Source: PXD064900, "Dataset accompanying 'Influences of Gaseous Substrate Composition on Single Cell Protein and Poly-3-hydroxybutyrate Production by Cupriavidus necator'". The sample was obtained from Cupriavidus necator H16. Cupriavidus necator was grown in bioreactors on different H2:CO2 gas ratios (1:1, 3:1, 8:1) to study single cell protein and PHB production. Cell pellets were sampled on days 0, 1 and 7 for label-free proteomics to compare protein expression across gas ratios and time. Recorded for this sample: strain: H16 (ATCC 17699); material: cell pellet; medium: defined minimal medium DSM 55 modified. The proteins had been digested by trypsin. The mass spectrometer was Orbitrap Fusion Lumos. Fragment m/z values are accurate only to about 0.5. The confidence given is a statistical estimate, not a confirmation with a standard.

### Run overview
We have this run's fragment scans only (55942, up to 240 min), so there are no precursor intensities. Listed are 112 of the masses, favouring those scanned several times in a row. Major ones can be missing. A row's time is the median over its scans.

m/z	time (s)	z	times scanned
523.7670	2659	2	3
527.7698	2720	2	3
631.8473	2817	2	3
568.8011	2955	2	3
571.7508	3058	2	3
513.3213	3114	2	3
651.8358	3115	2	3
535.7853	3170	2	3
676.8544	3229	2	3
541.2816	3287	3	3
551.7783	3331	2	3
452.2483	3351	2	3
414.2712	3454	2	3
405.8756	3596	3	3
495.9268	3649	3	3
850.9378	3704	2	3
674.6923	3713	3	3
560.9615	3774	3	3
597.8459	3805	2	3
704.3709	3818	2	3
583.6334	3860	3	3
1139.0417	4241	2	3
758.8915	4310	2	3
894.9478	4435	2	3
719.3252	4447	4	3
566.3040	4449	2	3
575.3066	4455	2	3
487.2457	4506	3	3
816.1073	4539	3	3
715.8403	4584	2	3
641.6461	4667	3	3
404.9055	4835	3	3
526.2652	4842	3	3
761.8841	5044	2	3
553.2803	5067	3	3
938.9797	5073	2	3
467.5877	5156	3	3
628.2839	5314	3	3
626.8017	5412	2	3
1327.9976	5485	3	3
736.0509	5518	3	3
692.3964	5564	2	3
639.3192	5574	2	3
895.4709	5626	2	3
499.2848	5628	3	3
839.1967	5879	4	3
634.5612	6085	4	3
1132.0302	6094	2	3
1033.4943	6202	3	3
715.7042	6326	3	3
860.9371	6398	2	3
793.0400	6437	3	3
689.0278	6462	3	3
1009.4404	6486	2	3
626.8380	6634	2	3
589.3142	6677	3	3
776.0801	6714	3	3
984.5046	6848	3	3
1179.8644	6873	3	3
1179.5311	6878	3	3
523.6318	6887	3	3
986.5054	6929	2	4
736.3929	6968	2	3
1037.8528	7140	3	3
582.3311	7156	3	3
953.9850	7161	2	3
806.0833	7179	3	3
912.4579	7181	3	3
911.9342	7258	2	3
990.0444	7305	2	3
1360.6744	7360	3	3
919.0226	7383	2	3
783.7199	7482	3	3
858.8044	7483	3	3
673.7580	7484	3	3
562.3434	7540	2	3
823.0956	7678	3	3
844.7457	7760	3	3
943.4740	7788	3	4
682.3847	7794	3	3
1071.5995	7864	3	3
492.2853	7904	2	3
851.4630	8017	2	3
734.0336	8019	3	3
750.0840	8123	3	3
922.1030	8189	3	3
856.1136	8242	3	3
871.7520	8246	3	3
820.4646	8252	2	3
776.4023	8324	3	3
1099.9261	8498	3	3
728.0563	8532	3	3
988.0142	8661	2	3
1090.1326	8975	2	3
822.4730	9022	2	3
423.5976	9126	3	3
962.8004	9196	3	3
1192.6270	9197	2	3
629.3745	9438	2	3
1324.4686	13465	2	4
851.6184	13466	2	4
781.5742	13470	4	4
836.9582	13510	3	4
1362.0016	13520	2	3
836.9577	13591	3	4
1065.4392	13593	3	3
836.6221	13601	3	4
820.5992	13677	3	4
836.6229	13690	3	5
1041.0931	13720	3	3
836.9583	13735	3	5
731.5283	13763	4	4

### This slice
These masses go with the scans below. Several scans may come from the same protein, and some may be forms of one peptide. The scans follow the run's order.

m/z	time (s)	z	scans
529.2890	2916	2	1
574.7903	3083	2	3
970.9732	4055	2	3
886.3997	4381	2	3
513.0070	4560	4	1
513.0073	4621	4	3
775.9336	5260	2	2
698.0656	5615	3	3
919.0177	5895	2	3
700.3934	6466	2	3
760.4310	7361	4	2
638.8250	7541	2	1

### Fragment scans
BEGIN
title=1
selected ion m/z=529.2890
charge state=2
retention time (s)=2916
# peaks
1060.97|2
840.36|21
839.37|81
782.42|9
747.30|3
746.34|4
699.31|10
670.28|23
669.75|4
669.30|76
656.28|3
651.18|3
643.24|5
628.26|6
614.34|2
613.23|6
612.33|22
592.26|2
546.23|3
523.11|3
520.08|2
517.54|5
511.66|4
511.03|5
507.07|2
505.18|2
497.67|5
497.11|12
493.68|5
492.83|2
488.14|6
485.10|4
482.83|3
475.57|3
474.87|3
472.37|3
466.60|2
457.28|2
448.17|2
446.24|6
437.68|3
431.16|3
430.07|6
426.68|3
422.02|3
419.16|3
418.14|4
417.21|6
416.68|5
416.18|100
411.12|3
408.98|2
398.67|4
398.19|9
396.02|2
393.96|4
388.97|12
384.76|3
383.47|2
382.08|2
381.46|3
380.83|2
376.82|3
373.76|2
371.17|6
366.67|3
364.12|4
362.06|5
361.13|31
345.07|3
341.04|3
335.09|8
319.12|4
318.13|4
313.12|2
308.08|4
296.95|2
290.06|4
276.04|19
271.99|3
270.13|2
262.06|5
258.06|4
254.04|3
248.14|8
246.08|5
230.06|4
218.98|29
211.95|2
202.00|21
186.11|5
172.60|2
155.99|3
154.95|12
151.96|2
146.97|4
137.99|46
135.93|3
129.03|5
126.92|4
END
Peptide: AM[Oxidation]GIGPVPATK (confidence 0.99)
Source protein: Beta-ketothiolase BktB (bktB, Q0KBP1)
What each peak is:
- 146.97: y1+
- 319.12: y3+
- 416.18: y4+
- 612.33: y6+
- 669.30: y7+
- 782.42: y8+
- 839.37: y9+
- 218.98: b2+
- 276.04: b3+
- 388.97: b4+
- 446.24: b5+
- 129.03: y1-H2O+
- 230.06: y2-H2O+
- 398.19: y4-H2O+
- 202.00: b2-NH3+
- 371.17: b4-H2O+
- 361.13: a4+
- 613.23: y6+ isotope
- 840.36: y9+ isotope

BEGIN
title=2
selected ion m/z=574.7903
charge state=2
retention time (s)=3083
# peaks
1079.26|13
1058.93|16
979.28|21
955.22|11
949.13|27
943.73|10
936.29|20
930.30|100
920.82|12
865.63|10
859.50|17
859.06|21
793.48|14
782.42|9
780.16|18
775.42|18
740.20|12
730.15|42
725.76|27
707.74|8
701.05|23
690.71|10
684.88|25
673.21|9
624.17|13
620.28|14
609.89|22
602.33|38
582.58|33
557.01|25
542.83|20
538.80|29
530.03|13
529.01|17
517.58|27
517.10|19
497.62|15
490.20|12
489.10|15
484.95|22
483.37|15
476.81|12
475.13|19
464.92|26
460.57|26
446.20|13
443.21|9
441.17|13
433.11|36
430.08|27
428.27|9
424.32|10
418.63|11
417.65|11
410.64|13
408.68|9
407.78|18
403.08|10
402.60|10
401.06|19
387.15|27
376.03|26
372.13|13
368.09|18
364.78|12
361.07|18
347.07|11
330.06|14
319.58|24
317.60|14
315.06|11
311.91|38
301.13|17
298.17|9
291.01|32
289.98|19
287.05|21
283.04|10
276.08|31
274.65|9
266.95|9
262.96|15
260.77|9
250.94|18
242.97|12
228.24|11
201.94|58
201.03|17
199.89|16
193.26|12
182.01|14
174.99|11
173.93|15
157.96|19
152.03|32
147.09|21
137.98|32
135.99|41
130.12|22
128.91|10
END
Peptide: AM[Oxidation]AEGALLNSR (confidence 0.99)
Source protein: CinA family protein (H16_A3156, Q0K6Z0)
What each peak is:
- 376.03: y3+
- 489.10: y4+
- 602.33: y5+
- 673.21: y6+
- 730.15: y7+
- 859.50: y8+
- 930.30: y9+
- 289.98: b3+
- 401.06: b4-H2O+
- 529.01: b6-H2O+

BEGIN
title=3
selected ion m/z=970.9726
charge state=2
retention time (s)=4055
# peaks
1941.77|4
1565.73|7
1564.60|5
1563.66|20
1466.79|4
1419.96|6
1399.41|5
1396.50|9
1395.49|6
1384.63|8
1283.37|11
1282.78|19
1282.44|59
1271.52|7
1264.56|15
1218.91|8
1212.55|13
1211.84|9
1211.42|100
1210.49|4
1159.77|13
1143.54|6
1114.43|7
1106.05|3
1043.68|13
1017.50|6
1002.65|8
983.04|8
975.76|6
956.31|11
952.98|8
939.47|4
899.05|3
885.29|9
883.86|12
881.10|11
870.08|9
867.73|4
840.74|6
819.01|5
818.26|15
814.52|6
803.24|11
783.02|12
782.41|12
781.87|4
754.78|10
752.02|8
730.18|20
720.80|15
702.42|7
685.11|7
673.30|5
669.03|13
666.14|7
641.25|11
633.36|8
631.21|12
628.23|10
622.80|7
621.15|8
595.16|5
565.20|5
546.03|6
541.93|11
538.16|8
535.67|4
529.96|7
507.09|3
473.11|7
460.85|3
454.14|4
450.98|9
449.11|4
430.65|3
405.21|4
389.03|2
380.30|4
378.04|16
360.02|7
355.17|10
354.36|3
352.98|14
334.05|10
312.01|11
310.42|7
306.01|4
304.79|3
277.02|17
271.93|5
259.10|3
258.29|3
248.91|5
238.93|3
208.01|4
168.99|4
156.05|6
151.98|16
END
Peptide: M[Oxidation]ETPAIAPASAPDTATQPR (confidence 0.99)
Source protein: Adenosylcobinamide kinase (cobU, Q0K7I3)
What each peak is:
- 271.93: y2+
- 673.30: y6+
- 885.29: y8+
- 956.31: y9+
- 1114.43: y11+
- 1211.42: y12+
- 1282.44: y13+
- 1395.49: y14+
- 1466.79: y15+
- 1563.66: y16+
- 782.41: y16++
- 277.02: b2+
- 378.04: b3+
- 546.03: b5+
- 730.18: b7+
- 1264.56: y13-H2O+
- 360.02: b3-H2O+
- 641.25: b6-H2O+
- 248.91: a2+
- 631.21: a6+
- 1564.60: y16+ isotope

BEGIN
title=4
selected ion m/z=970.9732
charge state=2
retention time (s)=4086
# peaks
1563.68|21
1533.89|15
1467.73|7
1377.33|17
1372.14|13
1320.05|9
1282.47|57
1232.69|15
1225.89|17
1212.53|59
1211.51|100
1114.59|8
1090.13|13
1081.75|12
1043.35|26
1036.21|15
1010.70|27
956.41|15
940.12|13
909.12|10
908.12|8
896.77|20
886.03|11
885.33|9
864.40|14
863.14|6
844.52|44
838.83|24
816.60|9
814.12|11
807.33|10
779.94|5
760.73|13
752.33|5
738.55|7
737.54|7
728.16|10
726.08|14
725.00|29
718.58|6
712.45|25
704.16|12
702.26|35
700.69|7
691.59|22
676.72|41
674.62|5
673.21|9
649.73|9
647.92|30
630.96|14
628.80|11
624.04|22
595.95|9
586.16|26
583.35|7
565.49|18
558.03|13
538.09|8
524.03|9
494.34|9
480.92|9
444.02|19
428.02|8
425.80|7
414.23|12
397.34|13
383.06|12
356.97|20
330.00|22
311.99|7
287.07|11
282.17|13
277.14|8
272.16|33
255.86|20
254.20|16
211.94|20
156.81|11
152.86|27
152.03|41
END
The same precursor as scan 3. Shared peaks include scan 3's y2+, y6+, y8+, y9+, y11+, y12+, y13+ and y16+.
Peptide: M[Oxidation]ETPAIAPASAPDTATQPR (confidence 0.99)
Source protein: Adenosylcobinamide kinase (cobU, Q0K7I3)
What each peak is:
- 272.16: y2+
- 673.21: y6+
- 885.33: y8+
- 956.41: y9+
- 1043.35: y10+
- 1114.59: y11+
- 1211.51: y12+
- 1282.47: y13+
- 1563.68: y16+
- 277.14: b2+
- 383.06: y3-NH3+
- 702.26: a7+
- 1212.53: y12+ isotope

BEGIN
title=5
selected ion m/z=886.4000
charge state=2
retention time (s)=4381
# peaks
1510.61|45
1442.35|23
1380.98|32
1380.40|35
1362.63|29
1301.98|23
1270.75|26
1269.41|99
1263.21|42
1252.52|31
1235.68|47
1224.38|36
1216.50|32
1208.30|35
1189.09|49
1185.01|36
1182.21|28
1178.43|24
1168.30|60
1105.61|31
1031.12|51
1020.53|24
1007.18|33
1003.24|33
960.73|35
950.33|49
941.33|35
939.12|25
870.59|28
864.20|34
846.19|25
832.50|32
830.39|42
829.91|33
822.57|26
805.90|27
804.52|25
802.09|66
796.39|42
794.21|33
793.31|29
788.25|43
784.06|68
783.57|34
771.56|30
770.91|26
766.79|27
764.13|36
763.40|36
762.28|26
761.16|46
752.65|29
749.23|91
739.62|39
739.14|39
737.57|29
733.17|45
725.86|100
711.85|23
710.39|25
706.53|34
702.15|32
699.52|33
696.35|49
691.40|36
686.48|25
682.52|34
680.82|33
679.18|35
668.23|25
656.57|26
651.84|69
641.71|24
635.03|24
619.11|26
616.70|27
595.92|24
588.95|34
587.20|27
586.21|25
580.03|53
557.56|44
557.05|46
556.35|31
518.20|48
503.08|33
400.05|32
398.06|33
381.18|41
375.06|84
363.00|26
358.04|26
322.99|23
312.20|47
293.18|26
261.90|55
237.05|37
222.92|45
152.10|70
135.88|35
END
Peptide: M[Oxidation]NLQTFASETDGGTAGR (confidence 0.90)
Source protein: Peptidyl-prolyl cis-trans isomerase (H16_A3032, Q0K7B4)
What each peak is:
- 518.20: y6+
- 950.33: y10+
- 1168.30: y12+
- 1269.41: y13+
- 1510.61: y15+
- 261.90: b2+
- 375.06: b3+
- 503.08: b4+
- 846.19: y9-NH3+
- 358.04: b3-NH3+
- 586.21: b5-H2O+
- 587.20: b5-NH3+

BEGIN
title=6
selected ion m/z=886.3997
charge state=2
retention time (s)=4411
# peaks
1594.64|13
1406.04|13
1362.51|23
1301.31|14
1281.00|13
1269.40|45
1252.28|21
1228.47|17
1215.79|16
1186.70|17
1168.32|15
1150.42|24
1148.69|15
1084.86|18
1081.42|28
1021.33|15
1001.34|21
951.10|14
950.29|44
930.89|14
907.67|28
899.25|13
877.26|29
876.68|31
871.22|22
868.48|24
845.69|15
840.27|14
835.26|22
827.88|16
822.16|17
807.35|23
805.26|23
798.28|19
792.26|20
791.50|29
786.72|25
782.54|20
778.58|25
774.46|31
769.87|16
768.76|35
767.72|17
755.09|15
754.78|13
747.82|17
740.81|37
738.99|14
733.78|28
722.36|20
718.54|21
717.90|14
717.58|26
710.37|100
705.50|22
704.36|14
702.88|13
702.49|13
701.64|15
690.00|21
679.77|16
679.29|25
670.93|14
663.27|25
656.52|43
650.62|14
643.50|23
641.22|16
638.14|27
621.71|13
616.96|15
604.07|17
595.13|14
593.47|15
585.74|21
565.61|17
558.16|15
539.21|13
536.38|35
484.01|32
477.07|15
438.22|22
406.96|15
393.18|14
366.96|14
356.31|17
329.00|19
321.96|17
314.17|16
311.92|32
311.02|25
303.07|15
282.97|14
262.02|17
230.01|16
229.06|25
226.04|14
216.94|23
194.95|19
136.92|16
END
The same precursor as scan 5. Recurring here: scan 5's b2+, y10+, y12+ and y13+.
Peptide: M[Oxidation]NLQTFASETDGGTAGR (confidence 0.90)
Source protein: Peptidyl-prolyl cis-trans isomerase (H16_A3032, Q0K7B4)
What each peak is:
- 303.07: y3+
- 950.29: y10+
- 1168.32: y12+
- 1269.40: y13+
- 262.02: b2+
- 805.26: b7-NH3+
- 1021.33: y11+ or b9-NH3+
- 877.26: parent-H2O++
- 951.10: y10+ isotope

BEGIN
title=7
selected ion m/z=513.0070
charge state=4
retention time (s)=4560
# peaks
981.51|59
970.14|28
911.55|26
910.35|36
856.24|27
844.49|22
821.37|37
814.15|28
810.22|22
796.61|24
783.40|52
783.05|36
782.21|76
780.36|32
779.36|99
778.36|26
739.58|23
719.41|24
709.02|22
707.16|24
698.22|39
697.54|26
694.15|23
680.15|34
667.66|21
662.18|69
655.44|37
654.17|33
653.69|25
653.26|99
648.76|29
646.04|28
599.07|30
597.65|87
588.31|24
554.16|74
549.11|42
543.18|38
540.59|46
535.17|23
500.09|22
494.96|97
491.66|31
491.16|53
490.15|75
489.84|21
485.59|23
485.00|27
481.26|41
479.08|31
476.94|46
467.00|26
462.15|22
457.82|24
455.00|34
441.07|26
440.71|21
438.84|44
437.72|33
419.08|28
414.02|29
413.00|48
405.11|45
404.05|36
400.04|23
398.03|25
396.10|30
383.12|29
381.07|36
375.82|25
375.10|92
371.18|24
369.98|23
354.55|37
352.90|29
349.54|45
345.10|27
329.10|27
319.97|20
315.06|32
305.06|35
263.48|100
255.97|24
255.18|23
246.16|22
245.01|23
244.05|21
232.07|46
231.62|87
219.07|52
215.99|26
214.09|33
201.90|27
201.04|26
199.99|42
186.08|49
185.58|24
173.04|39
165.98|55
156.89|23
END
Peptide: IHM[Oxidation]GVTAENVAKEYDISR (confidence 0.99)
Source protein: Beta-ketothiolase BktB (bktB, Q0KBP1)
What each peak is:
- 375.10: y3+
- 490.15: y4+
- 653.26: y5+
- 782.21: y6+
- 910.35: y7+
- 981.51: y8+
- 540.59: y9++
- 597.65: y10++
- 662.18: y11++
- 398.03: b3+
- 554.16: b5+
- 485.59: b9++
- 535.17: b10++
- 244.05: y2-H2O+
- 245.01: y2-NH3+
- 783.05: y6+ isotope
- 911.55: y7+ isotope

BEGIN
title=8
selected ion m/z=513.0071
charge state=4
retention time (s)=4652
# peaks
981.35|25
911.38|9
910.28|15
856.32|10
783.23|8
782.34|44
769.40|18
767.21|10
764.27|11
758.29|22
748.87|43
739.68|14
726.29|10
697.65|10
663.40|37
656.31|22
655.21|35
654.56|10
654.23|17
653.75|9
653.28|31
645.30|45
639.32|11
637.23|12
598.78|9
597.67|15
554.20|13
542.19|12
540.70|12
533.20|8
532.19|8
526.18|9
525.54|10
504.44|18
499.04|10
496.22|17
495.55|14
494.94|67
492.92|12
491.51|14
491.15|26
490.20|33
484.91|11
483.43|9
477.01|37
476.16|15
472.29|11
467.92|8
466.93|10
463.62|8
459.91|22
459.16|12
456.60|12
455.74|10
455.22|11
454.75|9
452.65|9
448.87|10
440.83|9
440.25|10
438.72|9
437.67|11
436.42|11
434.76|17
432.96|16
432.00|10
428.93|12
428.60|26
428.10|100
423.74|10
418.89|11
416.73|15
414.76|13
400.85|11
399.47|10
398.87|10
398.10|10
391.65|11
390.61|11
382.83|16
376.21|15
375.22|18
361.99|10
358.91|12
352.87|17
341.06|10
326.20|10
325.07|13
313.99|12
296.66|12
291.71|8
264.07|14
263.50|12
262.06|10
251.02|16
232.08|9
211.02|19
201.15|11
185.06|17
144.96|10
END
Same precursor as scan 7, but 2 min later. Shared peaks include scan 7's b3+, b5+, y3+, y4+, y5+, y6+ and y9++.
Peptide: IHM[Oxidation]GVTAENVAKEYDISR (confidence 0.99)
Source protein: Beta-ketothiolase BktB (bktB, Q0KBP1)
What each peak is:
- 262.06: y2+
- 375.22: y3+
- 490.20: y4+
- 653.28: y5+
- 782.34: y6+
- 540.70: y9++
- 748.87: y13++
- 251.02: b2+
- 398.10: b3+
- 455.22: b4+
- 554.20: b5+
- 655.21: b6+
- 726.29: b7+
- 428.10: b8++
- 764.27: y6-H2O+
- 637.23: b6-H2O+
- 783.23: y6+ isotope

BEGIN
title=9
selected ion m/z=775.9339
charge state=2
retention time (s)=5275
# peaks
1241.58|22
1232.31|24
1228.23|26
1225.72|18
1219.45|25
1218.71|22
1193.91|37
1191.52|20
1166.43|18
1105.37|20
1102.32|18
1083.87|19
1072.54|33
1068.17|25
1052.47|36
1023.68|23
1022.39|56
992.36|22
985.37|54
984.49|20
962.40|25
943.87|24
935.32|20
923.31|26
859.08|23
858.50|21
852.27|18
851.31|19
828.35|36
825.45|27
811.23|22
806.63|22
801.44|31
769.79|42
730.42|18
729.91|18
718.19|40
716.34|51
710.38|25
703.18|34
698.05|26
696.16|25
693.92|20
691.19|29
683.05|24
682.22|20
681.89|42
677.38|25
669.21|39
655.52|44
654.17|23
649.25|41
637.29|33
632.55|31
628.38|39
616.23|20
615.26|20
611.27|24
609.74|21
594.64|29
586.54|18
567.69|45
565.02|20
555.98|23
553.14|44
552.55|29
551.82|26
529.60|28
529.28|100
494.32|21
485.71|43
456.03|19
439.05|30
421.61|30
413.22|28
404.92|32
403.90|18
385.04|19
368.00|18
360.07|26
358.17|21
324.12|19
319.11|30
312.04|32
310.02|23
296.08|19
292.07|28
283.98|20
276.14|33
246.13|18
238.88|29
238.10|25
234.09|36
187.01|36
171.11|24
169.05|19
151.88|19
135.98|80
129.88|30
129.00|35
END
Peptide: AGYFKDQIVPVVSK (confidence 0.99)
Source protein: Beta-ketothiolase BktB (bktB, Q0KBP1)
What each peak is:
- 234.09: y2+
- 529.28: y5+
- 628.38: y6+
- 984.49: y9+
- 129.00: b2+
- 292.07: b3+
- 439.05: b4+
- 682.22: b6+
- 1022.39: b9+
- 1218.71: b11+
- 135.98: imm(Y)

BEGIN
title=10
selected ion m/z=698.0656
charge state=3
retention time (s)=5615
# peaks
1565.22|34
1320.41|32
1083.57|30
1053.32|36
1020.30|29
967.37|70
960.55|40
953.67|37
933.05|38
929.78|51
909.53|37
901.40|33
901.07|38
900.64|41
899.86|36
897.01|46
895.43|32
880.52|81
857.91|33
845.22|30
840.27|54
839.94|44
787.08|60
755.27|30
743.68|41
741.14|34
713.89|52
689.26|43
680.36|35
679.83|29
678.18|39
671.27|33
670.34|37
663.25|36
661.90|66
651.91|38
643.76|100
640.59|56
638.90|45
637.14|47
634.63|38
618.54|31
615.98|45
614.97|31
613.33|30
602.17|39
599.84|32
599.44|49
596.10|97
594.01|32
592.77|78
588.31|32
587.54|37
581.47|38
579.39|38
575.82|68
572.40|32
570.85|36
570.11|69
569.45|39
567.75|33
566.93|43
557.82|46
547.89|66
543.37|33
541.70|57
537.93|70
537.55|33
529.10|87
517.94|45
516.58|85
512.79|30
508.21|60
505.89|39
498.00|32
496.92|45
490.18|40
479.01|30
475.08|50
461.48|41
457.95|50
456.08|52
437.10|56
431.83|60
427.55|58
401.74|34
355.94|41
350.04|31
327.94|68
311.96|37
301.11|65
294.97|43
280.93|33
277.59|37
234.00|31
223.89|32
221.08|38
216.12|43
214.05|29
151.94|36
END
Peptide: ASAAIKAGYFKDQIVPVVSK (confidence 0.35); or another sequence or form (confidence 0.65)
Source protein: Beta-ketothiolase BktB (bktB, Q0KBP1), if the peptide is right
What each peak is:
- 234.00: y2+
- 529.10: y5+
- 741.14: y7+
- 840.27: y15++
- 967.37: y18++
- 301.11: b4+
- 613.33: b7+
- 670.34: b8+
- 880.52: b17++
- 929.78: b18++

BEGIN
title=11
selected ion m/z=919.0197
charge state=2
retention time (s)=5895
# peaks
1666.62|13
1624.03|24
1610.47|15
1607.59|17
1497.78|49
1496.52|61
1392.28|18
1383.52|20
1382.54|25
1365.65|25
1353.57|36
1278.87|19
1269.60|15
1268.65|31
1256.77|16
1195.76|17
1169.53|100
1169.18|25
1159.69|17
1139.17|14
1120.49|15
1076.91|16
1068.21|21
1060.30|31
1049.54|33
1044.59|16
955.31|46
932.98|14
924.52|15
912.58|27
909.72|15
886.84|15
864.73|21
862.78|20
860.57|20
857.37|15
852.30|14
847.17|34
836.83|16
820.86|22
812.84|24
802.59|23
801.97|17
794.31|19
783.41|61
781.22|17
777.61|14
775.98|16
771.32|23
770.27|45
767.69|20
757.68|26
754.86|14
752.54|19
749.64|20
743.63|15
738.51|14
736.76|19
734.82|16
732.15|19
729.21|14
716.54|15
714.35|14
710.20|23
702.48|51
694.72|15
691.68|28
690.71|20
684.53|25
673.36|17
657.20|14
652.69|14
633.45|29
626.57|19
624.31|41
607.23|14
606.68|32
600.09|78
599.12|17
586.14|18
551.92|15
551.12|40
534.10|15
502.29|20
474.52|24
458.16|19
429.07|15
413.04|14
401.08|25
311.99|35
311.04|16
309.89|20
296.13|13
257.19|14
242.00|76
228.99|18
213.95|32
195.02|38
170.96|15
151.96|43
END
Peptide: VAAVNGGVTINAPALTVNR (confidence 0.99)
Source protein: Beta-ketothiolase BktB (bktB, Q0KBP1)
What each peak is:
- 673.36: y6+
- 770.27: y7+
- 955.31: y9+
- 1169.53: y11+
- 1268.65: y12+
- 1382.54: y14+
- 1496.52: y15+
- 1666.62: y17+
- 170.96: b2+
- 242.00: b3+
- 1365.65: y14-NH3+
- 551.12: b7-H2O+
- 213.95: a3+
- 771.32: y7+ isotope
- 1269.60: y12+ isotope
- 1383.52: y14+ isotope

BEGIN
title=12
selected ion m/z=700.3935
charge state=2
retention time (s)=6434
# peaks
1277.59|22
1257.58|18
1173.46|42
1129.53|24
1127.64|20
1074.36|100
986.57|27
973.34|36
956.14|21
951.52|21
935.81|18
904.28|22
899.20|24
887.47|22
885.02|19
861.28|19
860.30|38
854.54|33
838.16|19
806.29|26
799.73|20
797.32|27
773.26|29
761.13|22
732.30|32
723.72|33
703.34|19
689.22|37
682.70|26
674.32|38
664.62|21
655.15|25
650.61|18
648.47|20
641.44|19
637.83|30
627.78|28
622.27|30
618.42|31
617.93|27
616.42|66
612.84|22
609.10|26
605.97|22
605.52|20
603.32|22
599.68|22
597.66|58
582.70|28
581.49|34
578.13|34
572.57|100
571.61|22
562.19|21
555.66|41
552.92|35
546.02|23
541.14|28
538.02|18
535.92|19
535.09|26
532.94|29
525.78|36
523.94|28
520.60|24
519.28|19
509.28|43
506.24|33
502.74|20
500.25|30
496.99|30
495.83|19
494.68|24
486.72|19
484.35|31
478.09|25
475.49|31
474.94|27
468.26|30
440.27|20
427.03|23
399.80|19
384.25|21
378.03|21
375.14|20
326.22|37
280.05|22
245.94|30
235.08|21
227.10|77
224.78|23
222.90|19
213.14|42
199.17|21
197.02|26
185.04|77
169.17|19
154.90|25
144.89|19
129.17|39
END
Peptide: ILVTIEDGVADVR (confidence 0.90)
Source protein: Enoyl-CoA hydratase (H16_A3594, Q0K5R9)
What each peak is:
- 616.42: y6+
- 860.30: y8+
- 973.34: y9+
- 1074.36: y10+
- 1173.46: y11+
- 227.10: b2+
- 326.22: b3+
- 427.03: b4+
- 199.17: a2+
- 861.28: y8+ isotope

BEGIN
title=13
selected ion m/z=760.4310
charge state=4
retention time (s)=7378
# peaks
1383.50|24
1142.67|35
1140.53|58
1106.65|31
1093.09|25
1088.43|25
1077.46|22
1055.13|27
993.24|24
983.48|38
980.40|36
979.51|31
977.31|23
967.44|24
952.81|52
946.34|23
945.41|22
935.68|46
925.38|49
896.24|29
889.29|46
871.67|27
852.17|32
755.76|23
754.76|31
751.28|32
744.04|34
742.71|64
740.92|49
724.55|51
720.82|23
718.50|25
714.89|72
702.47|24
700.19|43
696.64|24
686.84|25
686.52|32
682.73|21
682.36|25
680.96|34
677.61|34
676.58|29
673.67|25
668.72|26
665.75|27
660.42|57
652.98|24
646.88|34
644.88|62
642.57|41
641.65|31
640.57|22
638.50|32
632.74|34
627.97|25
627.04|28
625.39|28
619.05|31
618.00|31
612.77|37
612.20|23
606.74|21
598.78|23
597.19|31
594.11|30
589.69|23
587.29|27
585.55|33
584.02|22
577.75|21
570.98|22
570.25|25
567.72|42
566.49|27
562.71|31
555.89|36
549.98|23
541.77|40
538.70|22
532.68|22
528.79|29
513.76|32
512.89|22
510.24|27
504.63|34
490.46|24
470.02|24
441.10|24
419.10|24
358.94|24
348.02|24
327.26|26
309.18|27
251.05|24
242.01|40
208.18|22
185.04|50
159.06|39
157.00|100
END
Peptide: ALGLDPAKVNPNGSGISLGHPIGATGALITVK (confidence 0.90)
Source protein: Beta-ketothiolase BktB (bktB, Q0KBP1)
What each peak is:
- 1140.53: y12+
- 570.98: y12++
- 724.55: y15++
- 925.38: y20++
- 185.04: b2+
- 242.01: b3+
- 470.02: b5+
- 979.51: b10+
- 490.46: b10++
- 538.70: b11++
- 696.64: b15++
- 1055.13: b22++
- 157.00: a2+

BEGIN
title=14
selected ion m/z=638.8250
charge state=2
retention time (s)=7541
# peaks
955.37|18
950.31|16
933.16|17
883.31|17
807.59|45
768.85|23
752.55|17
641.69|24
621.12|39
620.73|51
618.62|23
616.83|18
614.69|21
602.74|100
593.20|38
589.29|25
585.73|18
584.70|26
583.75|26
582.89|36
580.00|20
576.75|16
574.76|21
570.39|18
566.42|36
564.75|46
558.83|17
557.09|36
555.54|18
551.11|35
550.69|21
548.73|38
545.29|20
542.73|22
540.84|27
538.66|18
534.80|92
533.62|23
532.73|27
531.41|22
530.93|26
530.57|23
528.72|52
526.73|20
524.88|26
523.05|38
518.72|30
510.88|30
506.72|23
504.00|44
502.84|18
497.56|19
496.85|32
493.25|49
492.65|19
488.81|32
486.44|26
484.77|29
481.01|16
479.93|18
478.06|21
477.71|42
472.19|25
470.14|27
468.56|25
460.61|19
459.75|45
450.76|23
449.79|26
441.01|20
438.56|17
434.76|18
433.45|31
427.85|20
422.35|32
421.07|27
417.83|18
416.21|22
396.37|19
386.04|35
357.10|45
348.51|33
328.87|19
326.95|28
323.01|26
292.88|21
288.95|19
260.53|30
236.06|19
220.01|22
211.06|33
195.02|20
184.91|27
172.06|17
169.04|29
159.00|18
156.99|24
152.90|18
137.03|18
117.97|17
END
Peptide: SAEFGSVELPAAV (confidence 0.50); or another sequence or form (confidence 0.50)
Source protein: Phytanoyl-CoA dioxygenase family protein (H16_B0166, Q0K4V7), if the peptide is right
What each peak is:
- 117.97: y1+
- 357.10: y4+
- 470.14: y5+
- 159.00: b2+

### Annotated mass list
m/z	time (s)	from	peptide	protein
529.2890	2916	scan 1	AM[Oxidation]GIGPVPATK	bktB
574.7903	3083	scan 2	AM[Oxidation]AEGALLNSR	CinA family protein (Q0K6Z0)
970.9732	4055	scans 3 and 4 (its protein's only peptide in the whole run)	M[Oxidation]ETPAIAPASAPDTATQPR	cobU (rests on one peptide)
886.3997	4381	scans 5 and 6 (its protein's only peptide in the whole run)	M[Oxidation]NLQTFASETDGGTAGR	Peptidyl-prolyl cis-trans isomerase (Q0K7B4) (rests on one peptide)
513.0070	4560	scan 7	IHM[Oxidation]GVTAENVAKEYDISR	bktB
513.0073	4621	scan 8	IHM[Oxidation]GVTAENVAKEYDISR	bktB
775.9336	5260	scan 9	AGYFKDQIVPVVSK	bktB
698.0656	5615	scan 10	ASAAIKAGYFKDQIVPVVSK (only a guess)	bktB, if the peptide is right
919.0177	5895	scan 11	VAAVNGGVTINAPALTVNR	bktB
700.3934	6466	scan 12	ILVTIEDGVADVR	Enoyl-CoA hydratase (Q0K5R9)
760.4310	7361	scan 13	ALGLDPAKVNPNGSGISLGHPIGATGALITVK	bktB
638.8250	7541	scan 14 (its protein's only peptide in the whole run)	SAEFGSVELPAAV (uncertain)	Phytanoyl-CoA dioxygenase family protein (Q0K4V7), if the peptide is right (rests on one peptide)

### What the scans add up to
- Scans 1, 7, 8, 9, 11 and 13: 5 peptides of Beta-ketothiolase BktB (bktB, Q0KBP1). These scans cover residues 70-88, 156-173, 193-206, 289-299 and 331-362 of its 394 residues. Scan 10 may belong here too.